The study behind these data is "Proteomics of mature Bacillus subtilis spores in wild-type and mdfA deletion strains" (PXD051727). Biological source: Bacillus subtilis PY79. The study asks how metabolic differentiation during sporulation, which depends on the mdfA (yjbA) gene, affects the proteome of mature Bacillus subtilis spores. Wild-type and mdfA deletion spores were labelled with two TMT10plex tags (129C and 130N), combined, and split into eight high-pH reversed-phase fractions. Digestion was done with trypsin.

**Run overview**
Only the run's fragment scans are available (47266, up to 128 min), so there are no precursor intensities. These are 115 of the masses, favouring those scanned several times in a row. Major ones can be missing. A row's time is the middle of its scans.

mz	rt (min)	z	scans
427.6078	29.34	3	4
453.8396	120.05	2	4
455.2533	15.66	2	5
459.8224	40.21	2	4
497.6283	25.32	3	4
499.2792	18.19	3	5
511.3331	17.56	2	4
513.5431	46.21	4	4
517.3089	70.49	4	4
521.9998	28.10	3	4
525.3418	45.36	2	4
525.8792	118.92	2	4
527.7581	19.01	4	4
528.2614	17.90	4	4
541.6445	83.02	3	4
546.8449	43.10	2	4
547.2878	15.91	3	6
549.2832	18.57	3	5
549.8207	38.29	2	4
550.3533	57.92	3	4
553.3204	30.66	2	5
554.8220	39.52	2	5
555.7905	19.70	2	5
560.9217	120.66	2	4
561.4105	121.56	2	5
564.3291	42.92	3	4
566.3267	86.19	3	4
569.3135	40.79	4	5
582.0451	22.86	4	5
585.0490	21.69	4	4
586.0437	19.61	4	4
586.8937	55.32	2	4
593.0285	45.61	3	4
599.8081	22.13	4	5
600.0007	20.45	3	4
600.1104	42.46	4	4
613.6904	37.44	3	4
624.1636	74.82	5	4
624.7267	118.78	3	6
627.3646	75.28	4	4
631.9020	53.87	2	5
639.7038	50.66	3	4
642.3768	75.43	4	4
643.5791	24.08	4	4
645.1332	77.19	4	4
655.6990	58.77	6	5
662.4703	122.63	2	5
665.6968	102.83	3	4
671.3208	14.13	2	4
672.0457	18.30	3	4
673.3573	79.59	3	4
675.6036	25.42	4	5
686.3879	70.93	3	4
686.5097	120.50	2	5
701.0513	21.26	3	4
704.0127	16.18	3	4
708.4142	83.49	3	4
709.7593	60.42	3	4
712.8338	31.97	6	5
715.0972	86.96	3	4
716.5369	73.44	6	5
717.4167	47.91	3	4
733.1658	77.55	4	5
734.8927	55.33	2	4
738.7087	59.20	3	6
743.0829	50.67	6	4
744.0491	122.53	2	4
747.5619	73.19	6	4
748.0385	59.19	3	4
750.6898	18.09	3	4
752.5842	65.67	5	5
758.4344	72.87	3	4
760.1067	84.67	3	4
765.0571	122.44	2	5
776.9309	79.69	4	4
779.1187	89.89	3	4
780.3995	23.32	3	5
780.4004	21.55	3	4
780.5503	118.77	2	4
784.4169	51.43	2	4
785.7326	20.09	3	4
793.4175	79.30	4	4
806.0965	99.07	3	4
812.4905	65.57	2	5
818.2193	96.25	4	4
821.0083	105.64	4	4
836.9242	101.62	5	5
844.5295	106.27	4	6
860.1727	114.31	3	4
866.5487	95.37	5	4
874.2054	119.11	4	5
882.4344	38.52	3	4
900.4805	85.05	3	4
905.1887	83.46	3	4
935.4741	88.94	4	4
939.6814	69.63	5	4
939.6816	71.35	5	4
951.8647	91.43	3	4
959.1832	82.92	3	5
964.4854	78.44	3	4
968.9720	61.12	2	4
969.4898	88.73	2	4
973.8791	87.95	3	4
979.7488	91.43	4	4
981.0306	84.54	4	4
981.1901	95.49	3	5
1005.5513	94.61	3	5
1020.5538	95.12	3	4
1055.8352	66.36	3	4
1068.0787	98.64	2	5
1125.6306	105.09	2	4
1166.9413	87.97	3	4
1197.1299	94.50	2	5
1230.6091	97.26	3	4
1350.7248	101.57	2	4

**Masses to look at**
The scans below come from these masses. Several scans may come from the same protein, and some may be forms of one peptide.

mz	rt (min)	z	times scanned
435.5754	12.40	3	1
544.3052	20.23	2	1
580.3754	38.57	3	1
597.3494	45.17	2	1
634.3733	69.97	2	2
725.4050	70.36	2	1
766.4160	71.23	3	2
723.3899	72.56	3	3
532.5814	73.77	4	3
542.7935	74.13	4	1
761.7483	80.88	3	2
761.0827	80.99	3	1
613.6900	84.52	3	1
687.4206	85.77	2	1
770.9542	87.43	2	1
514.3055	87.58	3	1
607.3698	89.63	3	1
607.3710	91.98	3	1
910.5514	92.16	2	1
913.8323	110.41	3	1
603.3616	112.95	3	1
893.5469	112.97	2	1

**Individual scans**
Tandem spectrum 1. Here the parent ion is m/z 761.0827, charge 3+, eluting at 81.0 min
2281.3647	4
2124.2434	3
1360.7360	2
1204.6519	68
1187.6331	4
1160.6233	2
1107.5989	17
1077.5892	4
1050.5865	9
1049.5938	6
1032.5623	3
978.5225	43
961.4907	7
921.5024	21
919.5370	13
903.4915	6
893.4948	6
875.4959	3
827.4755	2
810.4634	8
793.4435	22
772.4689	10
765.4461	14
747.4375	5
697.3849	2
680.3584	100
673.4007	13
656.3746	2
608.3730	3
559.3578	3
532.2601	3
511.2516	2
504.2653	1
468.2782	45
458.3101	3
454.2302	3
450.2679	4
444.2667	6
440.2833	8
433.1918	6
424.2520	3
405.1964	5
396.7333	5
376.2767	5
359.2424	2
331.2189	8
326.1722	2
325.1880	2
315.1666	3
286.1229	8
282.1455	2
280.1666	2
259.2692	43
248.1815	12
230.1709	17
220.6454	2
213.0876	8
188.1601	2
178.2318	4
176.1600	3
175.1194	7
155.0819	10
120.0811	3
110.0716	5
Rank 1: (tmt)-THPDLQGVPGMFVNTVALR
Match probability: 99%
From: Surfactin synthase subunit 2 (srfAB, Q04747)
Peak identities: y1 at 175.1194; y3 at 359.2424; y4 at 458.3101; y5 at 559.3578; y6 at 673.4007; y7 at 772.4689; y8 at 919.5370; y9 at 1050.5865; y10 at 1107.5989; y11 at 1204.6519; y13 at 1360.7360; b1 at 331.2189; b2 at 468.2782; b4 at 680.3584; b5 at 793.4435; b6 at 921.5024; b7 at 978.5225; b8 at 1077.5892; y6-NH3 at 656.3746; y9-H2O at 1032.5623; y11-NH3 at 1187.6331; b2-H2O at 450.2679; b6-H2O at 903.4915; b7-NH3 at 961.4907; a2 at 440.2833; a5 at 765.4461; a8 at 1049.5938; int(PG) at 155.0819; int(PD) at 213.0876; int(PGM) at 286.1229; int(VNT) at 315.1666; int(PDL) at 326.1722; int(PGMF) at 433.1918; int(PDLQ) at 454.2302; int(PDLQG) at 511.2516; int(PGMFV) at 532.2601; Imm-H at 110.0716; Imm-F at 120.0811; whole tag at 230.1709

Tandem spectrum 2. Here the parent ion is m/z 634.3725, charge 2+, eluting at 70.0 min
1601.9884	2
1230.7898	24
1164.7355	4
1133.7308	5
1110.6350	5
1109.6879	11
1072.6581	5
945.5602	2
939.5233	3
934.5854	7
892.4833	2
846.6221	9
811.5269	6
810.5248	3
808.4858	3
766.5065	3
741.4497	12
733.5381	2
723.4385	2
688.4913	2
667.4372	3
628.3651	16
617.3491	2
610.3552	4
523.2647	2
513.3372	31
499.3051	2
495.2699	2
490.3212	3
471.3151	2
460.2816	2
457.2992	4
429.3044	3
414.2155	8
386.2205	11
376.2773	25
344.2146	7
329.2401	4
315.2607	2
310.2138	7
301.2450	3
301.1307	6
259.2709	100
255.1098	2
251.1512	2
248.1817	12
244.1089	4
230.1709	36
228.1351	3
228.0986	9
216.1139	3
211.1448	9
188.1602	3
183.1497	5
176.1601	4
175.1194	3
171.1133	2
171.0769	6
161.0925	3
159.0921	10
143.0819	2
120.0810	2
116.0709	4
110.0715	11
Rank 1: (tmt)-VMFGLDK(tmt)
Match probability: 85%
From: Surfactin synthase subunit 2 (srfAB, Q04747)
Peak identities: y1 at 376.2773; y5 at 808.4858; y6 at 939.5233; b1 at 329.2401; b2 at 460.2816; b6 at 892.4833; a1 at 301.2450; Imm-F at 120.0810; whole tag at 230.1709

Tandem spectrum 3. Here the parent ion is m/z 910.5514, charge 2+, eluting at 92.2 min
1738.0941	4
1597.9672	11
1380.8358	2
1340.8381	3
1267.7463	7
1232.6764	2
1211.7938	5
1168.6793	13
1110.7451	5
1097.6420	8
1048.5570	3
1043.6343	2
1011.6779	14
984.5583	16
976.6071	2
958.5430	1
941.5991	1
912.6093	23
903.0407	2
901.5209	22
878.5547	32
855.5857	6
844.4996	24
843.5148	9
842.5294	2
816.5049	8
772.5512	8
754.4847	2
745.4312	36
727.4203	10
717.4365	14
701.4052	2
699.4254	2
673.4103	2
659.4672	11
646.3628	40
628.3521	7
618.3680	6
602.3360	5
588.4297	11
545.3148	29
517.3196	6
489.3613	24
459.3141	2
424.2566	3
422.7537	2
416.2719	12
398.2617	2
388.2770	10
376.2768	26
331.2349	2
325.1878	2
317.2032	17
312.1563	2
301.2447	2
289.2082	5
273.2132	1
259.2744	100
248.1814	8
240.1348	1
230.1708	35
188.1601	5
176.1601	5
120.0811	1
Rank 1: (tmt)-SVETVVGM(ox)LAVLK(tmt)
Match probability: 99%
From: Surfactin synthase subunit 2 (srfAB, Q04747)
Peak identities: y1 at 376.2768; y2 at 489.3613; y3 at 588.4297; y4 at 659.4672; y5 at 772.5512; y7 at 976.6071; b1 at 317.2032; b2 at 416.2719; b3 at 545.3148; b4 at 646.3628; b5 at 745.4312; b6 at 844.4996; b7 at 901.5209; b8 at 1048.5570; b10 at 1232.6764; y6-CH4SO at 855.5857; y7-CH4SO at 912.6093; y8-CH4SO at 1011.6779; y9-CH4SO at 1110.7451; y10-CH4SO at 1211.7938; y11-CH4SO at 1340.8381; b2-H2O at 398.2617; b4-H2O at 628.3521; b5-H2O at 727.4203; b8-CH4SO at 984.5583; b9-CH4SO at 1097.6420; b10-CH4SO at 1168.6793; b11-CH4SO at 1267.7463; b12-CH4SO at 1380.8358; a1 at 289.2082; a2 at 388.2770; a3 at 517.3196; a4 at 618.3680; a5 at 717.4365; a6 at 816.5049; parent-CH4SO^2 at 878.5547; whole tag at 230.1708

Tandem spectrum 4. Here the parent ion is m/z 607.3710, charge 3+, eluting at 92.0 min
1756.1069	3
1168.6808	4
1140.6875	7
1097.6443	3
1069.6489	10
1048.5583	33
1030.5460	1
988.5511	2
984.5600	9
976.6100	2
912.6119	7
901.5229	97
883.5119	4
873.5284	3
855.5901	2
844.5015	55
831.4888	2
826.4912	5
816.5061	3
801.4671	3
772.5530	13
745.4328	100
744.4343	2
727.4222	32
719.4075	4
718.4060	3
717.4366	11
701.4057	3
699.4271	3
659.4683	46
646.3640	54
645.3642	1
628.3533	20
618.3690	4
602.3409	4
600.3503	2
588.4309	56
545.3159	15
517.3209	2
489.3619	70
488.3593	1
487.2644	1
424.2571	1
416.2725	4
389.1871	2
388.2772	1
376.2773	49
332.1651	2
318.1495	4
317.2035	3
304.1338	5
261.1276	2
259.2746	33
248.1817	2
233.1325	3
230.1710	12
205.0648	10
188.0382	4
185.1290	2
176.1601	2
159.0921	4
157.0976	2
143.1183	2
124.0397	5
The same neutral mass as scan 3, at another charge and at about the same time. Shared peaks include that scan's b7, b8, y1, y2, y3, y4, y5 and y7.
Rank 1: (tmt)-SVETVVGM(ox)LAVLK(tmt)
Match probability: 99%
From: Surfactin synthase subunit 2 (srfAB, Q04747)
Peak identities: y1 at 376.2773; y2 at 489.3619; y3 at 588.4309; y4 at 659.4683; y5 at 772.5530; y7 at 976.6100; b1 at 317.2035; b2 at 416.2725; b3 at 545.3159; b4 at 646.3640; b5 at 745.4328; b6 at 844.5015; b7 at 901.5229; b8 at 1048.5583; y6-CH4SO at 855.5901; y7-CH4SO at 912.6119; b4-H2O at 628.3533; b5-H2O at 727.4222; b6-H2O at 826.4912; b7-H2O at 883.5119; b8-CH4SO at 984.5600; b8-H2O at 1030.5460; b9-CH4SO at 1097.6443; b10-CH4SO at 1168.6808; a2 at 388.2772; a3 at 517.3209; a4 at 618.3690; a5 at 717.4366; a6 at 816.5061; a7 at 873.5284; int(VG) at 157.0976; int(LA) at 185.1290; int(GM(ox)) at 205.0648; int(M(ox)L-CO) at 233.1325; int(M(ox)L) at 261.1276; int(VGM(ox)) at 304.1338; int(GM(ox)L) at 318.1495; int(M(ox)LA) at 332.1651; int(GM(ox)LA) at 389.1871; whole tag at 230.1710

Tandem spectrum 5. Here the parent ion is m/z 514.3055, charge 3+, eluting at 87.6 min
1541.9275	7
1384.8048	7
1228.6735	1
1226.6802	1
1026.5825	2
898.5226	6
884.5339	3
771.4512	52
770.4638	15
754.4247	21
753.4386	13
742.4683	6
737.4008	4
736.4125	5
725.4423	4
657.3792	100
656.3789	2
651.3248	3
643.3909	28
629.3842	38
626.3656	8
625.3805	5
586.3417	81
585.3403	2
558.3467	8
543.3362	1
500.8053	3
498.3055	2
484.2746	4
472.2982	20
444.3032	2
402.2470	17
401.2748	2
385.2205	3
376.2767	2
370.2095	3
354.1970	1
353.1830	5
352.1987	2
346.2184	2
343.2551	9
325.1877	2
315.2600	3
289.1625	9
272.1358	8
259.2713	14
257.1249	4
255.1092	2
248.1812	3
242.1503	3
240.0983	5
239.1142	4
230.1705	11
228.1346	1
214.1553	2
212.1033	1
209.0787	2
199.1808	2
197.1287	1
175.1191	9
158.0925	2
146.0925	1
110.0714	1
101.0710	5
Rank 1: (tmt)-LENAIQQLINR
Match probability: 99%
From: Surfactin synthase subunit 2 (srfAB, Q04747)
Peak identities: y1 at 175.1191; y2 at 289.1625; y3 at 402.2470; y5 at 643.3909; y6 at 771.4512; y7 at 884.5339; b1 at 343.2551; b2 at 472.2982; b3 at 586.3417; b4 at 657.3792; b5 at 770.4638; b6 at 898.5226; b7 at 1026.5825; y1-NH3 at 158.0925; y2-NH3 at 272.1358; y3-NH3 at 385.2205; y4-NH3 at 498.3055; y5-NH3 at 626.3656; y6-NH3 at 754.4247; b5-NH3 at 753.4386; a1 at 315.2600; a2 at 444.3032; a3 at 558.3467; a4 at 629.3842; a5 at 742.4683; int(IQ-CO) at 214.1553; int(IN) at 228.1346; int(IQ) at 242.1503; int(QQ) at 257.1249; int(IQQ) at 370.2095; Imm-Q at 101.0710; whole tag at 230.1705

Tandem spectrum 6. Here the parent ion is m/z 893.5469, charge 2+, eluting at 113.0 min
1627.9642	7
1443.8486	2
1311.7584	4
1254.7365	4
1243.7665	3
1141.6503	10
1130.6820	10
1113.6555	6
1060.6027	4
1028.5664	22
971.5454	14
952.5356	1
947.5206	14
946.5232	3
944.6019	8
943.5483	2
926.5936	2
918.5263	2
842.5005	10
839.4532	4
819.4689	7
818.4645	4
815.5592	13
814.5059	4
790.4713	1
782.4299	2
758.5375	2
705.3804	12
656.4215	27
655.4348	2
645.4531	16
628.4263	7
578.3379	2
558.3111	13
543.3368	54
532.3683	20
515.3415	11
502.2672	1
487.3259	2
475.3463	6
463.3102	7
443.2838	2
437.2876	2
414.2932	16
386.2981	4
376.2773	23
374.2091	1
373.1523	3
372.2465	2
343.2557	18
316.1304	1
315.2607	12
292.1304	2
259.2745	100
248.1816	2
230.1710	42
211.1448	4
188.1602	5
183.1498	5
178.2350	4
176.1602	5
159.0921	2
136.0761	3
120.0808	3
Rank 1: (tmt)-LAEIWEGILGVK(tmt)
Match probability: 99%
From: Surfactin synthase subunit 2 (srfAB, Q04747)
Peak identities: y1 at 376.2773; y2 at 475.3463; y3 at 532.3683; y4 at 645.4531; y5 at 758.5375; y6 at 815.5592; y7 at 944.6019; y8 at 1130.6820; y9 at 1243.7665; y11 at 1443.8486; b1 at 343.2557; b2 at 414.2932; b3 at 543.3368; b4 at 656.4215; b5 at 842.5005; b6 at 971.5454; b7 at 1028.5664; b8 at 1141.6503; b9 at 1254.7365; b10 at 1311.7584; y4-NH3 at 628.4263; y7-H2O at 926.5936; y8-NH3 at 1113.6555; a1 at 315.2607; a2 at 386.2981; a3 at 515.3415; a5 at 814.5059; a6 at 943.5483; int(WE) at 316.1304; int(WEG) at 373.1523; Imm-W at 159.0921; whole tag at 230.1710

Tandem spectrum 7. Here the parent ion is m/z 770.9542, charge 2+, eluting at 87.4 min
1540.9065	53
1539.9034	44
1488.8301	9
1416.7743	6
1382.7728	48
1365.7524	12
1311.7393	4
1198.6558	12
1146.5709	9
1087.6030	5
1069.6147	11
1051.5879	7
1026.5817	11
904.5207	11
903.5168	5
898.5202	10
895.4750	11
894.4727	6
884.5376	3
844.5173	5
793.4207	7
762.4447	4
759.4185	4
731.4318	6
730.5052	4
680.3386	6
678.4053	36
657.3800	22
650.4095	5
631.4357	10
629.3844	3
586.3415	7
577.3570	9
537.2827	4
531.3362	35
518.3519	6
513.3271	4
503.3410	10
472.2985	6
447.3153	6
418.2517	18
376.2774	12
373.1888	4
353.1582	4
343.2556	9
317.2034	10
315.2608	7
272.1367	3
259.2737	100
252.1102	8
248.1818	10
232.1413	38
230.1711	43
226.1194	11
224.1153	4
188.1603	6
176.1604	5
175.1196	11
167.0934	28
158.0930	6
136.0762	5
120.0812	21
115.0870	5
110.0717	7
The same neutral mass as scan 5, at another charge and at about the same time. Shared peaks include that scan's b1, b2, b3, b4, b6, b7, y1 and y7.
Rank 1: (tmt)-LENAIQQLINR
Match probability: 90%
From: Surfactin synthase subunit 2 (srfAB, Q04747)
Peak identities: y1 at 175.1196; y7 at 884.5376; y9 at 1069.6147; y10 at 1198.6558; b1 at 343.2556; b2 at 472.2985; b3 at 586.3415; b4 at 657.3800; b6 at 898.5202; b7 at 1026.5817; y1-NH3 at 158.0930; y2-NH3 at 272.1367; a1 at 315.2608; a4 at 629.3844; parent-NH3^2 at 762.4447; parent at 1540.9065; whole tag at 230.1711

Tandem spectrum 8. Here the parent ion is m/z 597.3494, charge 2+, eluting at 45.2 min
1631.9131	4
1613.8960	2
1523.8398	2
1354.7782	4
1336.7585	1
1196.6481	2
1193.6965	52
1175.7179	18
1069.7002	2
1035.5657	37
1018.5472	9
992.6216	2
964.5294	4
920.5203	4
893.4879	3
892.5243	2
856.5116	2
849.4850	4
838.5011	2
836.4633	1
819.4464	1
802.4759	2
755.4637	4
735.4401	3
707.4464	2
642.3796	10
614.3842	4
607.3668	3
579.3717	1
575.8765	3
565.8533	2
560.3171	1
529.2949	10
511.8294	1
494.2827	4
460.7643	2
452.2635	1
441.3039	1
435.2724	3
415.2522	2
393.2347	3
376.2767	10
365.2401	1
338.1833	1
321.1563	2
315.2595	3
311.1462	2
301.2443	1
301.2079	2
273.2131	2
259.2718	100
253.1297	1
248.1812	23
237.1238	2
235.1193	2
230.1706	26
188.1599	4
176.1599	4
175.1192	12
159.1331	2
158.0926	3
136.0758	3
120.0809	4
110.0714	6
Rank 1: (tmt)-AGGNLLTYR
Match probability: 90%
From: Surfactin synthase subunit 2 (srfAB, Q04747)
Peak identities: y1 at 175.1192; y2 at 338.1833; y7 at 836.4633; y8 at 893.4879; b1 at 301.2079; b3 at 415.2522; b4 at 529.2949; b5 at 642.3796; b6 at 755.4637; b7 at 856.5116; y1-NH3 at 158.0926; y2-NH3 at 321.1563; y7-NH3 at 819.4464; b7-H2O at 838.5011; a1 at 273.2131; a5 at 614.3842; Imm-Y at 136.0758; whole tag at 230.1706

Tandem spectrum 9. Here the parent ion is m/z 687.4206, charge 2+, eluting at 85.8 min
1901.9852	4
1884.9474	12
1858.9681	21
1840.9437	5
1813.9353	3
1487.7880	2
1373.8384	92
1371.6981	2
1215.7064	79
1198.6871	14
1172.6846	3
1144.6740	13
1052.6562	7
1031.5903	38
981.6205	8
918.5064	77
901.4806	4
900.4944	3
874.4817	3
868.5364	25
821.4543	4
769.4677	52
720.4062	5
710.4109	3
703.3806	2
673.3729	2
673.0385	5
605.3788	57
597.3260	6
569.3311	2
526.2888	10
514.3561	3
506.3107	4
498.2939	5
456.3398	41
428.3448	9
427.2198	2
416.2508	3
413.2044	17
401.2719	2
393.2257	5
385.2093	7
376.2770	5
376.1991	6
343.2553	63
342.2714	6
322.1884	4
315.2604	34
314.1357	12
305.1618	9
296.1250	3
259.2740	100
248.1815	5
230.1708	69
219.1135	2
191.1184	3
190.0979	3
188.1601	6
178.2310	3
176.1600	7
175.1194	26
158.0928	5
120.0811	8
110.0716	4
Rank 1: (tmt)-IIPTDVIAFR
Match probability: 50%
Close rivals: (tmt)-IIPTDVLAFR, probability 50%
From: Surfactin synthase subunit 2 (srfAB, Q04747)
Peak identities under the best match: y1 at 175.1194; y2 at 322.1884; y3 at 393.2257; y4 at 506.3107; y5 at 605.3788; y6 at 720.4062; y7 at 821.4543; y8 at 918.5064; y9 at 1031.5903; b1 at 343.2553; b2 at 456.3398; b5 at 769.4677; b6 at 868.5364; b7 at 981.6205; b8 at 1052.6562; y1-NH3 at 158.0928; y2-NH3 at 305.1618; y3-NH3 at 376.1991; y6-NH3 at 703.3806; y8-H2O at 900.4944; y8-NH3 at 901.4806; a1 at 315.2604; a2 at 428.3448; parent at 1373.8384; int(AF-CO) at 191.1184; int(AF) at 219.1135; int(PTD-H2O) at 296.1250; int(PTD) at 314.1357; int(PTDV) at 413.2044; int(IPTD) at 427.2198; int(PTDVI) at 526.2888; int(PTDVIA) at 597.3260; Imm-F at 120.0811; whole tag at 230.1708

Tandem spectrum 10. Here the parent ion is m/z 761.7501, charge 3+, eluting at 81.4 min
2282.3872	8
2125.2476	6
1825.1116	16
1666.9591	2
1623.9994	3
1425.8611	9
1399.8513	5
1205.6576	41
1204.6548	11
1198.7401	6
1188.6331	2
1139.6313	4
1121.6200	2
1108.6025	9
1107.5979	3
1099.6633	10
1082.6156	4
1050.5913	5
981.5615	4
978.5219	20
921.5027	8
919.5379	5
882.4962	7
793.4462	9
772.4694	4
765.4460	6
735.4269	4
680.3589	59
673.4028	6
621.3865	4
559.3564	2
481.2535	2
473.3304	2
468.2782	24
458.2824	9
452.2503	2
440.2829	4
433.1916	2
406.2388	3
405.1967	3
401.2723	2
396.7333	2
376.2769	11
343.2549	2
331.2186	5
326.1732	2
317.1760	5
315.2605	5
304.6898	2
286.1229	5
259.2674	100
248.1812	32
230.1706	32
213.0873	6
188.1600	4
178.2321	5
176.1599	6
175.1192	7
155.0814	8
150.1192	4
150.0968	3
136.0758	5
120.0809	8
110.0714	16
Rank 1: (tmt)-THPDLQGVPGMFVNTVALR isolated at M+2
Match probability: 99%
From: Surfactin synthase subunit 2 (srfAB, Q04747)
Peak identities: y1 at 175.1192; y5 at 559.3564; y6 at 673.4028; y7 at 772.4694; y8 at 919.5379; y10 at 1107.5979; y11 at 1204.6548; b1 at 331.2186; b2 at 468.2782; b4 at 680.3589; b5 at 793.4462; b6 at 921.5027; b7 at 978.5219; b6-H2O^2 at 452.2503; b7-NH3^2 at 481.2535; a2 at 440.2829; a5 at 765.4460; int(PGM) at 286.1229; int(PDL) at 326.1732; int(PGMF) at 433.1916; Imm-H at 110.0714; Imm-F at 120.0809; whole tag at 230.1706; y10 M+1 at 1108.6025; y11 M+1 at 1205.6576

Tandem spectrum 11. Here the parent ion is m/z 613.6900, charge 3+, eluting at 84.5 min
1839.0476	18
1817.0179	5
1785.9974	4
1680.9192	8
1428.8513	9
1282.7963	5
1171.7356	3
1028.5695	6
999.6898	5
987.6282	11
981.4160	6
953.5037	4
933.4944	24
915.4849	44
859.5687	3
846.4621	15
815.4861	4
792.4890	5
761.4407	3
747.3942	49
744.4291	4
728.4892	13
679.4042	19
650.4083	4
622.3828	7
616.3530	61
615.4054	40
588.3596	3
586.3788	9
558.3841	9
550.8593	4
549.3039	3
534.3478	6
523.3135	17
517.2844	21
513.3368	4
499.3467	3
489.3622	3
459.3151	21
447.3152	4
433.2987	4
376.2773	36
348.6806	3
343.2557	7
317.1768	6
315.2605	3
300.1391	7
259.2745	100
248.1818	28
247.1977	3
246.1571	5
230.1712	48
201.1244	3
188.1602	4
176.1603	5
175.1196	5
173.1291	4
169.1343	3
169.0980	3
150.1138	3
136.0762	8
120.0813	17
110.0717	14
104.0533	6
Rank 1: (tmt)-SAEVMVSILGVM(ox)K(tmt) isolated at M+1
Match probability: 99%
From: Surfactin synthase subunit 2 (srfAB, Q04747)
Peak identities: y1 at 376.2773; y2 at 523.3135; y3 at 622.3828; y4 at 679.4042; y5 at 792.4890; y12^2 at 761.4407; b3 at 517.2844; b4 at 616.3530; b5 at 747.3942; b6 at 846.4621; b7 at 933.4944; y2-CH4SO at 459.3151; y3-CH4SO at 558.3841; y4-CH4SO at 615.4054; y5-CH4SO at 728.4892; b7-H2O at 915.4849; b8-H2O at 1028.5695; a4 at 588.3596; Imm-M at 104.0533; whole tag at 230.1712

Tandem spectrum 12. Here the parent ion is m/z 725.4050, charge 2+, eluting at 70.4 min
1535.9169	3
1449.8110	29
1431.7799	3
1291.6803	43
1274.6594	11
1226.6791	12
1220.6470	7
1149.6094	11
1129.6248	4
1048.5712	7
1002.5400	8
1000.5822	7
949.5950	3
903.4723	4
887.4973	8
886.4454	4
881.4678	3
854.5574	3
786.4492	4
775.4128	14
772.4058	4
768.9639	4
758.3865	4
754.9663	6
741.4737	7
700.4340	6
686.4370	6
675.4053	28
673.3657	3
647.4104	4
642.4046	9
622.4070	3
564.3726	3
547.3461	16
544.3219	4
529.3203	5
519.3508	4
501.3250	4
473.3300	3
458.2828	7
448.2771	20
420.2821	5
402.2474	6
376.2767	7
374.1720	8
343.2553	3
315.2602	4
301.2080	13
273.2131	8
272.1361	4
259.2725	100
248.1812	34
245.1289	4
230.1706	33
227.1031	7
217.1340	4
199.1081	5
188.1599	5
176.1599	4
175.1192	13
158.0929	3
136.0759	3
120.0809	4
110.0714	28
Rank 1: (tmt)-AFVQPFELNR
Match probability: 99%
From: Surfactin synthase subunit 2 (srfAB, Q04747)
Peak identities: y1 at 175.1192; y3 at 402.2474; y6 at 775.4128; y7 at 903.4723; y8 at 1002.5400; y9 at 1149.6094; b1 at 301.2080; b2 at 448.2771; b3 at 547.3461; b4 at 675.4053; b7 at 1048.5712; y1-NH3 at 158.0929; y2-NH3 at 272.1361; y6-NH3 at 758.3865; y7-NH3 at 886.4454; a1 at 273.2131; a2 at 420.2821; a3 at 519.3508; a4 at 647.4104; parent at 1449.8110; int(PFE) at 374.1720; Imm-F at 120.0809; whole tag at 230.1706

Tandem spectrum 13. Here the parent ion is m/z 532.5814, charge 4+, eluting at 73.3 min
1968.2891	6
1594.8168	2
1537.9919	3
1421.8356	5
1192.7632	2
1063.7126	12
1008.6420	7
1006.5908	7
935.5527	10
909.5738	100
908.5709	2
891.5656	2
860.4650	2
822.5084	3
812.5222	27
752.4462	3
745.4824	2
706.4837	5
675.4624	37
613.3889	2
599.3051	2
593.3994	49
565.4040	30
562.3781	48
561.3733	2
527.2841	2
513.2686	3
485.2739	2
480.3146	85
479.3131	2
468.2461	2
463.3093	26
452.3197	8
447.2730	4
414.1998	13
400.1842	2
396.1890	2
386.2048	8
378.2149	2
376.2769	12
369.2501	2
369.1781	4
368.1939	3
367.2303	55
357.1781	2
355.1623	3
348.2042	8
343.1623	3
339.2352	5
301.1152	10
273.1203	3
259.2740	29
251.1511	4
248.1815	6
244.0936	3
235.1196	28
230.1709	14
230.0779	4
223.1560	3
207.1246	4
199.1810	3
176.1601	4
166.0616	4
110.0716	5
Rank 1: (tmt)-HLIIGGDALVPHIVSK(tmt)
Match probability: 99%
From: Surfactin synthase subunit 2 (srfAB, Q04747)
Peak identities: y1 at 376.2769; y2 at 463.3093; y3 at 562.3781; y4 at 675.4624; y5 at 812.5222; y6 at 909.5738; y7 at 1008.6420; y8^2 at 561.3733; y9 at 1192.7632; y12 at 1421.8356; b1 at 367.2303; b2 at 480.3146; b3 at 593.3994; b4 at 706.4837; b7 at 935.5527; b8 at 1006.5908; y2-H2O^2 at 223.1560; y6-H2O at 891.5656; a1 at 339.2352; a2 at 452.3197; a3 at 565.4040; int(PH-CO) at 207.1246; int(GGD) at 230.0779; int(PH) at 235.1196; int(GDA) at 244.0936; int(HI) at 251.1511; int(GGDA) at 301.1152; int(IGGD) at 343.1623; int(PHI) at 348.2042; int(GDAL) at 357.1781; int(LVPH) at 447.2730; Imm-H at 110.0716; whole tag at 230.1709

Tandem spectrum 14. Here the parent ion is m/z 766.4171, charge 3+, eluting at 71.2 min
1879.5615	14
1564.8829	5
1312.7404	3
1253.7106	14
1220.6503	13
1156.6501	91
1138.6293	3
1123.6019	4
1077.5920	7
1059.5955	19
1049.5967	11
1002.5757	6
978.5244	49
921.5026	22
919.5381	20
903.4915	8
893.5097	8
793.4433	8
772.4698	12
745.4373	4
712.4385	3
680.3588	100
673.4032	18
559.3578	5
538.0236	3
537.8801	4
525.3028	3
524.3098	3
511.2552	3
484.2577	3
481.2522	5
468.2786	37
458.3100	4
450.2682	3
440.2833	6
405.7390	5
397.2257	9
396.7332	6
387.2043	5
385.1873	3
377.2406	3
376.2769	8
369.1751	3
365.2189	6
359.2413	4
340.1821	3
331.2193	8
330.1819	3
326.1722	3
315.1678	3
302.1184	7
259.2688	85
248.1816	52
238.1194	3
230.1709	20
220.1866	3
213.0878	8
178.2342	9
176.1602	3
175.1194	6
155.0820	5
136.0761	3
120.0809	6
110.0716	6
Compared with scan 1, this peptide measures about 16.00 Da heavier. Recurring here: scan 1's b8, y1, y3, y4, y5, y6, y7 and y8. Moved by the same mass: scan 1's y10 to 1123.6019, y11 to 1220.6503.
Rank 1: (tmt)-THPDLQGVPGM(ox)FVNTVALR
Match probability: 99%
From: Surfactin synthase subunit 2 (srfAB, Q04747)
Peak identities: y1 at 175.1194; y3 at 359.2413; y4 at 458.3100; y5 at 559.3578; y6 at 673.4032; y7 at 772.4698; y8 at 919.5381; y10 at 1123.6019; y11 at 1220.6503; b1 at 331.2193; b2 at 468.2786; b4 at 680.3588; b5 at 793.4433; b5^2 at 397.2257; b6 at 921.5026; b7 at 978.5244; b8 at 1077.5920; y9-CH4SO at 1002.5757; y10-CH4SO at 1059.5955; y11-CH4SO at 1156.6501; y13-CH4SO at 1312.7404; b2-H2O at 450.2682; b6-H2O at 903.4915; b7-NH3^2 at 481.2522; a2 at 440.2833; a6 at 893.5097; a8 at 1049.5967; int(PG) at 155.0820; int(PD) at 213.0878; int(PGM(ox)) at 302.1184; int(VNT) at 315.1678; int(PDL) at 326.1722; int(PDLQG) at 511.2552; Imm-H at 110.0716; Imm-F at 120.0809; whole tag at 230.1709

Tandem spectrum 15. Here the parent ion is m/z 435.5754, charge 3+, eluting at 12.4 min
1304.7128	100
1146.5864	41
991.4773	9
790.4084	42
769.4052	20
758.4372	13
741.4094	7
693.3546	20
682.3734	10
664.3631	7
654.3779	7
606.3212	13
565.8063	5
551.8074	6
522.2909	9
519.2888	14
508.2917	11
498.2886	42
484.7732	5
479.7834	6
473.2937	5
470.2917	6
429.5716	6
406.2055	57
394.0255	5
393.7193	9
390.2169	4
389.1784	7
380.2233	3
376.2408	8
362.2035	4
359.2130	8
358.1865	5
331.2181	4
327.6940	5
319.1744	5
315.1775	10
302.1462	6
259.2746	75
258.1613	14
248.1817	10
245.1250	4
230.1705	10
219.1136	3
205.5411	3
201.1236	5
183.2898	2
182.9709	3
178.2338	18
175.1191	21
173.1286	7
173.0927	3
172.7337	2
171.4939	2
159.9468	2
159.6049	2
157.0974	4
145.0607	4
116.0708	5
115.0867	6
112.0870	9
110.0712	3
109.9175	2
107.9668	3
Rank 1: (tmt)-ERPSSISGSR
Match probability: 99%
From: Surfactin synthase subunit 2 (srfAB, Q04747)
Peak identities: y1 at 175.1191; y3 at 319.1744; y4 at 406.2055; y5 at 519.2888; y6 at 606.3212; y7 at 693.3546; y8 at 790.4084; b1 at 359.2130; b2^2 at 258.1613; b5^2 at 393.7193; b8^2 at 522.2909; b9^2 at 565.8063; y2-NH3 at 245.1250; y3-NH3 at 302.1462; y4-NH3 at 389.1784; b2-NH3 at 498.2886; b4-NH3 at 682.3734; b5-NH3 at 769.4052; b7-H2O^2 at 484.7732; a1 at 331.2181; parent-H2O^3 at 429.5716; parent at 1304.7128; int(SG) at 145.0607; int(SI-CO) at 173.1286; int(SI) at 201.1236; Imm-R-NH3 at 112.0870; whole tag at 230.1705

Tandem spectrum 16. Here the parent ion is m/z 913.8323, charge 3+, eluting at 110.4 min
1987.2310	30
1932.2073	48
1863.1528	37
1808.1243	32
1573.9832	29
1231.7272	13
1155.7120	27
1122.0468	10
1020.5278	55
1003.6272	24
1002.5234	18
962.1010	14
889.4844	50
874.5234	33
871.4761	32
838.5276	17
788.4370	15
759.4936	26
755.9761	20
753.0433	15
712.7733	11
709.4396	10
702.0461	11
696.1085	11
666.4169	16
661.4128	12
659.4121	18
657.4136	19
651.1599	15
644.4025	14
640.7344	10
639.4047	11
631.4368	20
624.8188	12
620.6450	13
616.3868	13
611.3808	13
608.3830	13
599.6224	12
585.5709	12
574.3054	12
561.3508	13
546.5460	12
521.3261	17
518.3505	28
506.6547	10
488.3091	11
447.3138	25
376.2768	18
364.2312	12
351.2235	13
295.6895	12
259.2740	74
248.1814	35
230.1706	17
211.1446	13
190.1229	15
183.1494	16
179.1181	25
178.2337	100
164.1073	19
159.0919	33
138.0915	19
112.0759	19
Rank 1: (tmt)-EQSITTMWLTSPLFN(deam)QLAAK(tmt) isolated at M+1
Match probability: 90%
From: Surfactin synthase subunit 2 (srfAB, Q04747)
Peak identities: y1 at 376.2768; y2 at 447.3138; y3 at 518.3505; y4 at 631.4368; y5 at 759.4936; y6 at 874.5234; y9 at 1231.7272; b3 at 574.3054; b5 at 788.4370; b6 at 889.4844; b7 at 1020.5278; b6-H2O at 871.4761; b7-H2O at 1002.5234; Imm-W at 159.0919; whole tag at 230.1706

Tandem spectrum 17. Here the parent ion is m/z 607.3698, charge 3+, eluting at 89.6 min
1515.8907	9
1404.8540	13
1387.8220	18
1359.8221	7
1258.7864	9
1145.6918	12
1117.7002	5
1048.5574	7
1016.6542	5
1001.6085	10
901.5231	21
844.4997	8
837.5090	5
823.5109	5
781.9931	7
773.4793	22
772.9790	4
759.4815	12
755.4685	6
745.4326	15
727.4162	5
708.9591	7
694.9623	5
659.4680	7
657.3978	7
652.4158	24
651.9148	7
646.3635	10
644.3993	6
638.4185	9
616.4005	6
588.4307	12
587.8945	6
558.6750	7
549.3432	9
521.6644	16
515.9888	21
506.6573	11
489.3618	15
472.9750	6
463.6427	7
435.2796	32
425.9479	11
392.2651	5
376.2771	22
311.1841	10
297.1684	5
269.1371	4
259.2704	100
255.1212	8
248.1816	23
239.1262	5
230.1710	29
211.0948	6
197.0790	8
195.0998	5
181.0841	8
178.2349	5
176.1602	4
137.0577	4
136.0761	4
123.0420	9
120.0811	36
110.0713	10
The same neutral mass as scan 3, in a different charge state, but 3 min earlier. The peaks in common include that scan's b5, b6, b7, b8, y1, y2, y3 and y4.
Rank 1: (tmt)-SVETVVGM(ox)LAVLK(tmt)
Match probability: 99%
From: Surfactin synthase subunit 2 (srfAB, Q04747)
Peak identities: y1 at 376.2771; y2 at 489.3618; y3 at 588.4307; y4 at 659.4680; b4 at 646.3635; b5 at 745.4326; b6 at 844.4997; b7 at 901.5231; b8 at 1048.5574; y11-NH3 at 1387.8220; b5-H2O at 727.4162; whole tag at 230.1710

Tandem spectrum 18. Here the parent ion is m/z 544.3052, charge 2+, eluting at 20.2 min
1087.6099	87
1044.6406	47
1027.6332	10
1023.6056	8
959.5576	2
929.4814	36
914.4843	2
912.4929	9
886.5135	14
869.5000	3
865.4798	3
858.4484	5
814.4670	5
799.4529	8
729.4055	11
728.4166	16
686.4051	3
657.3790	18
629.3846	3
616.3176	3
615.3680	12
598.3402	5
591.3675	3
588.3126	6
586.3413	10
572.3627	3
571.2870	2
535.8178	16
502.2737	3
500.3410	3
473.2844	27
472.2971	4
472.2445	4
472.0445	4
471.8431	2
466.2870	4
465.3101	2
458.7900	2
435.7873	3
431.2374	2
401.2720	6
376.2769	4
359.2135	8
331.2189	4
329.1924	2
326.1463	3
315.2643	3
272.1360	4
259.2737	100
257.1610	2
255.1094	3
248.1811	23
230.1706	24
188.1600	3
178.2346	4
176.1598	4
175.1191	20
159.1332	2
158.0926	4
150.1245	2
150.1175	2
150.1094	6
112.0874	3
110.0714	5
Rank 1: (tmt)-ELNAAANR
Match probability: 99%
From: Surfactin synthase subunit 2 (srfAB, Q04747)
Peak identities: y1 at 175.1191; y4 at 431.2374; y5 at 502.2737; y6 at 616.3176; y7 at 729.4055; b1 at 359.2135; b2 at 472.2971; b3 at 586.3413; b4 at 657.3790; b5 at 728.4166; b6 at 799.4529; y1-NH3 at 158.0926; y2-NH3 at 272.1360; a1 at 331.2189; a4 at 629.3846; parent at 1087.6099; Imm-R-NH3 at 112.0874; whole tag at 230.1706

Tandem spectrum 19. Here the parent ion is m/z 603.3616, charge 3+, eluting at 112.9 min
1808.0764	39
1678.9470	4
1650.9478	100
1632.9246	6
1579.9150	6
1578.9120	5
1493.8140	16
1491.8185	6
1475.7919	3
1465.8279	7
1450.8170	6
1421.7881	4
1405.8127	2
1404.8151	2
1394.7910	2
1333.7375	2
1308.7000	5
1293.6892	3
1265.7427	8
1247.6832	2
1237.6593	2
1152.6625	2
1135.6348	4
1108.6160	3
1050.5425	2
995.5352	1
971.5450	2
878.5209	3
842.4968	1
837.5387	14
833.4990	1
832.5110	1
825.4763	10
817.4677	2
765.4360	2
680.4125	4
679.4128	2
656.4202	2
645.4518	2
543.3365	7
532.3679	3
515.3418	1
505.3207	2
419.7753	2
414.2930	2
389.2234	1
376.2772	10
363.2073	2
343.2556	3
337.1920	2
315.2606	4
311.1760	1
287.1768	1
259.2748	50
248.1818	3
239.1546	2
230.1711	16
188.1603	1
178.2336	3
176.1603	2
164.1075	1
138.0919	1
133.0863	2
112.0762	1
Rank 1: none found

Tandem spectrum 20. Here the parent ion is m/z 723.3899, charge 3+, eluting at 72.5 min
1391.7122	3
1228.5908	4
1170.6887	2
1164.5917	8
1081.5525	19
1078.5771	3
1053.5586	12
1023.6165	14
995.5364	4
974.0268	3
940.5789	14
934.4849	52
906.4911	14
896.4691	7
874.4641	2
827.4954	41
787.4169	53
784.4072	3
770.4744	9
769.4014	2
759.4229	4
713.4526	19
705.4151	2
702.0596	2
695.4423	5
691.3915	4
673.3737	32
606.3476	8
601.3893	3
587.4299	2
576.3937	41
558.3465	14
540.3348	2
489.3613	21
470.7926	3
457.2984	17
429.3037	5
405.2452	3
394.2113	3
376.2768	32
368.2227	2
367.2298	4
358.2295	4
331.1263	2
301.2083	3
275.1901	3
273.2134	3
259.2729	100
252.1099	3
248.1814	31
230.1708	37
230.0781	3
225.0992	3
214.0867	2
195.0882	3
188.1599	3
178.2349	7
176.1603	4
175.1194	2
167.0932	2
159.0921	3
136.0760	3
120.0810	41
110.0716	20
Rank 1: (tmt)-AGVTDNFFM(ox)IGGHSLK(tmt)
Match probability: 99%
From: Surfactin synthase subunit 2 (srfAB, Q04747)
Peak identities: y1 at 376.2768; y2 at 489.3613; y3 at 576.3937; y4 at 713.4526; y5 at 770.4744; y6 at 827.4954; y7 at 940.5789; y7^2 at 470.7926; b1 at 301.2083; b2 at 358.2295; b3 at 457.2984; b4 at 558.3465; b5 at 673.3737; b6 at 787.4169; b7 at 934.4849; b8 at 1081.5525; b9 at 1228.5908; y4-H2O at 695.4423; y6-H2O^2 at 405.2452; y8-CH4SO at 1023.6165; y9-CH4SO at 1170.6887; b4-H2O at 540.3348; b6-H2O at 769.4014; b9-CH4SO at 1164.5917; b12-CH4SO at 1391.7122; a1 at 273.2134; a3 at 429.3037; a6 at 759.4229; a7 at 906.4911; a8 at 1053.5586; parent-CH4SO^3 at 702.0596; int(GH-CO) at 167.0932; int(GH) at 195.0882; int(HS) at 225.0992; int(DN) at 230.0781; int(GGH) at 252.1099; int(TDN) at 331.1263; Imm-H at 110.0716; Imm-F at 120.0810; whole tag at 230.1708

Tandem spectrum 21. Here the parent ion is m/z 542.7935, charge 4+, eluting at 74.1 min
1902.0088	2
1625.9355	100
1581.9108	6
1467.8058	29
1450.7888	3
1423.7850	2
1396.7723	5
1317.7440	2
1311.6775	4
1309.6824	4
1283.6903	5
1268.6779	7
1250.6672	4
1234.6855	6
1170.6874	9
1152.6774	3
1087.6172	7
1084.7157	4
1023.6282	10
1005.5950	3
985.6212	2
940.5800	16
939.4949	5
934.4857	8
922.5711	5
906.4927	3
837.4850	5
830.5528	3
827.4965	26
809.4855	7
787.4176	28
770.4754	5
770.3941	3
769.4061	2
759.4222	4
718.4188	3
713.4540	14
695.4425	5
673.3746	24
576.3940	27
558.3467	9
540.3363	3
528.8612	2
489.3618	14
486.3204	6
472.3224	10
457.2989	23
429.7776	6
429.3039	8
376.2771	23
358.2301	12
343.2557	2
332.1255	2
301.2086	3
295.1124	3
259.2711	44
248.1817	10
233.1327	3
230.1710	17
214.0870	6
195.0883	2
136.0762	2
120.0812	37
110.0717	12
The same neutral mass as scan 20, in a different charge state, but 2 min later. The peaks in common include scan 20's b7, y1, y2, y3, y4, y5, y6 and y7.
Rank 1: (tmt)-AGVTDNFFM(ox)IGGHSLK(tmt)
Match probability: 99%
From: Surfactin synthase subunit 2 (srfAB, Q04747)
Peak identities: y1 at 376.2771; y2 at 489.3618; y3 at 576.3940; y4 at 713.4540; y5 at 770.4754; y6 at 827.4965; y7 at 940.5800; y8 at 1087.6172; y9 at 1234.6855; b1 at 301.2086; b2 at 358.2301; b3 at 457.2989; b4 at 558.3467; b5 at 673.3746; b6 at 787.4176; b7 at 934.4857; y4-H2O at 695.4425; y6-H2O at 809.4855; y7-H2O at 922.5711; y9-CH4SO at 1170.6874; b4-H2O at 540.3363; b6-H2O at 769.4061; b6-NH3 at 770.3941; a3 at 429.3039; a6 at 759.4222; a7 at 906.4927; int(GH) at 195.0883; int(FM(ox)) at 295.1124; Imm-H at 110.0717; Imm-F at 120.0812; whole tag at 230.1710

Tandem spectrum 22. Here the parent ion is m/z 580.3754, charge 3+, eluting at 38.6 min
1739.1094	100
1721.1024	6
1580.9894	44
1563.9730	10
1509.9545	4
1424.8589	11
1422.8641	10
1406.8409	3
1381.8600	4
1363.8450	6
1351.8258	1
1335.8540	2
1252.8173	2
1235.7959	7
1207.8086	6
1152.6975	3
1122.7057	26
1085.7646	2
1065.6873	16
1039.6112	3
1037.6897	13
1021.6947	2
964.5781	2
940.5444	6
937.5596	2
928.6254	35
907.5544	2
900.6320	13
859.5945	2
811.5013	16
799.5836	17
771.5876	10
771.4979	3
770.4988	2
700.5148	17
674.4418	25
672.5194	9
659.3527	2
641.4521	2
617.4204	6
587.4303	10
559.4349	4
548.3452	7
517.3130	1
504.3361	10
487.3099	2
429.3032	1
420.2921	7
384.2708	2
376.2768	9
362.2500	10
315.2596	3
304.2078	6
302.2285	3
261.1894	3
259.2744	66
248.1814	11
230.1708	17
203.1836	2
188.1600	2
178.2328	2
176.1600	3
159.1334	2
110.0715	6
Rank 1: (tmt)-K(tmt)LVEHGLQK(tmt)
Match probability: 99%
From: Surfactin synthase subunit 2 (srfAB, Q04747)
Peak identities: y1 at 376.2768; y2 at 504.3361; y3 at 617.4204; y4 at 674.4418; y5 at 811.5013; y6 at 940.5444; y7 at 1039.6112; y8 at 1152.6975; b1 at 587.4303; b2 at 700.5148; b3 at 799.5836; b4 at 928.6254; b5 at 1065.6873; b6 at 1122.7057; b7 at 1235.7959; b8 at 1363.8450; y2-NH3 at 487.3099; a1 at 559.4349; a2 at 672.5194; a3 at 771.5876; a4 at 900.6320; a5 at 1037.6897; a8 at 1335.8540; parent at 1739.1094; Imm-H at 110.0715; whole tag at 230.1708

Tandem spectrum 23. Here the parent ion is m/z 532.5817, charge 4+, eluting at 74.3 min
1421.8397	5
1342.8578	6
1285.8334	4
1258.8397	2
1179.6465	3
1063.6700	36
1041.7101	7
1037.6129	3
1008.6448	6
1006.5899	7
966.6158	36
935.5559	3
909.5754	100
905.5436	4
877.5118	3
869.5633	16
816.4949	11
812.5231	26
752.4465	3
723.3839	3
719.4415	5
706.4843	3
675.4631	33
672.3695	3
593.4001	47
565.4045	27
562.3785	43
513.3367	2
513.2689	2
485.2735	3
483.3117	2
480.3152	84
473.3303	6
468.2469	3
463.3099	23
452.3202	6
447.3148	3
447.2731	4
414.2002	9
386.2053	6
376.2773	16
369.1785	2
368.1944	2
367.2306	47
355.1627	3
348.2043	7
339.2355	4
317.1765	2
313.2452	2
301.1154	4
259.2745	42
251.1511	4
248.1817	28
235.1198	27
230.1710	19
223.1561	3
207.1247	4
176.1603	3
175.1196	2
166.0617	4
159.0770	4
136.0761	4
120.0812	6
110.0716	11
Same precursor as scan 13. Shared peaks include that scan's y1, y2, y3, y4, y5, y6, y7 and y12.
Rank 1: (tmt)-HLIIGGDALVPHIVSK(tmt)
Match probability: 99%
From: Surfactin synthase subunit 2 (srfAB, Q04747)
Peak identities: y1 at 376.2773; y2 at 463.3099; y3 at 562.3785; y4 at 675.4631; y5 at 812.5231; y6 at 909.5754; y7 at 1008.6448; y12 at 1421.8397; b1 at 367.2306; b2 at 480.3152; b3 at 593.4001; b4 at 706.4843; b7 at 935.5559; b8 at 1006.5899; y2-H2O^2 at 223.1561; a1 at 339.2355; a2 at 452.3202; a3 at 565.4045; int(PH-CO) at 207.1247; int(PH) at 235.1198; int(HI) at 251.1511; int(GGDA) at 301.1154; int(PHI) at 348.2043; int(LVPH) at 447.2731; Imm-H at 110.0716; whole tag at 230.1710

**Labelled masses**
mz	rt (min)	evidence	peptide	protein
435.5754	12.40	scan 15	(tmt)-ERPSSISGSR	srfAB
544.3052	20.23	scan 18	(tmt)-ELNAAANR	srfAB
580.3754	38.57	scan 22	(tmt)-K(tmt)LVEHGLQK(tmt)	srfAB
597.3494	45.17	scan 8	(tmt)-AGGNLLTYR	srfAB
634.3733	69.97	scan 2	(tmt)-VMFGLDK(tmt)	srfAB
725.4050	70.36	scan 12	(tmt)-AFVQPFELNR	srfAB
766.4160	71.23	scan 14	(tmt)-THPDLQGVPGM(ox)FVNTVALR	srfAB
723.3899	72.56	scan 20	(tmt)-AGVTDNFFM(ox)IGGHSLK(tmt)	srfAB
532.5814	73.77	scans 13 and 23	(tmt)-HLIIGGDALVPHIVSK(tmt)	srfAB
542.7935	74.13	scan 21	(tmt)-AGVTDNFFM(ox)IGGHSLK(tmt)	srfAB
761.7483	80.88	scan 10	(tmt)-THPDLQGVPGMFVNTVALR isolated at M+2	srfAB
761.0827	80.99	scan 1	(tmt)-THPDLQGVPGMFVNTVALR	srfAB
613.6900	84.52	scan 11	(tmt)-SAEVMVSILGVM(ox)K(tmt) isolated at M+1	srfAB
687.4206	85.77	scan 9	(tmt)-IIPTDVIAFR (I or L uncertain)	srfAB
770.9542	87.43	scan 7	(tmt)-LENAIQQLINR	srfAB
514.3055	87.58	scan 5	(tmt)-LENAIQQLINR	srfAB
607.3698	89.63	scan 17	(tmt)-SVETVVGM(ox)LAVLK(tmt)	srfAB
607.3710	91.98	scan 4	(tmt)-SVETVVGM(ox)LAVLK(tmt)	srfAB
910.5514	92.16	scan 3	(tmt)-SVETVVGM(ox)LAVLK(tmt)	srfAB
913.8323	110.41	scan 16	(tmt)-EQSITTMWLTSPLFN(deam)QLAAK(tmt) isolated at M+1	srfAB
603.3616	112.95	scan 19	unknown	-
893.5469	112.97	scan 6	(tmt)-LAEIWEGILGVK(tmt)	srfAB

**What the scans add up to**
- Scans 1, 2, 3, 4, 5, 6, 7, 8, 9, 10, 11, 12, 13, 14, 15, 16, 17, 18, 20, 21, 22 and 23: 15 peptides of Surfactin synthase subunit 2 (srfAB, Q04747). These scans cover residues 495-502, 506-514, 525-537, 694-713, 723-738, 974-1001, 1097-1107, 1150-1159, 1264-1270, 1318-1336, 1517-1525, 1556-1568, 1628-1637 and 1767-1776 of its 3583 residues.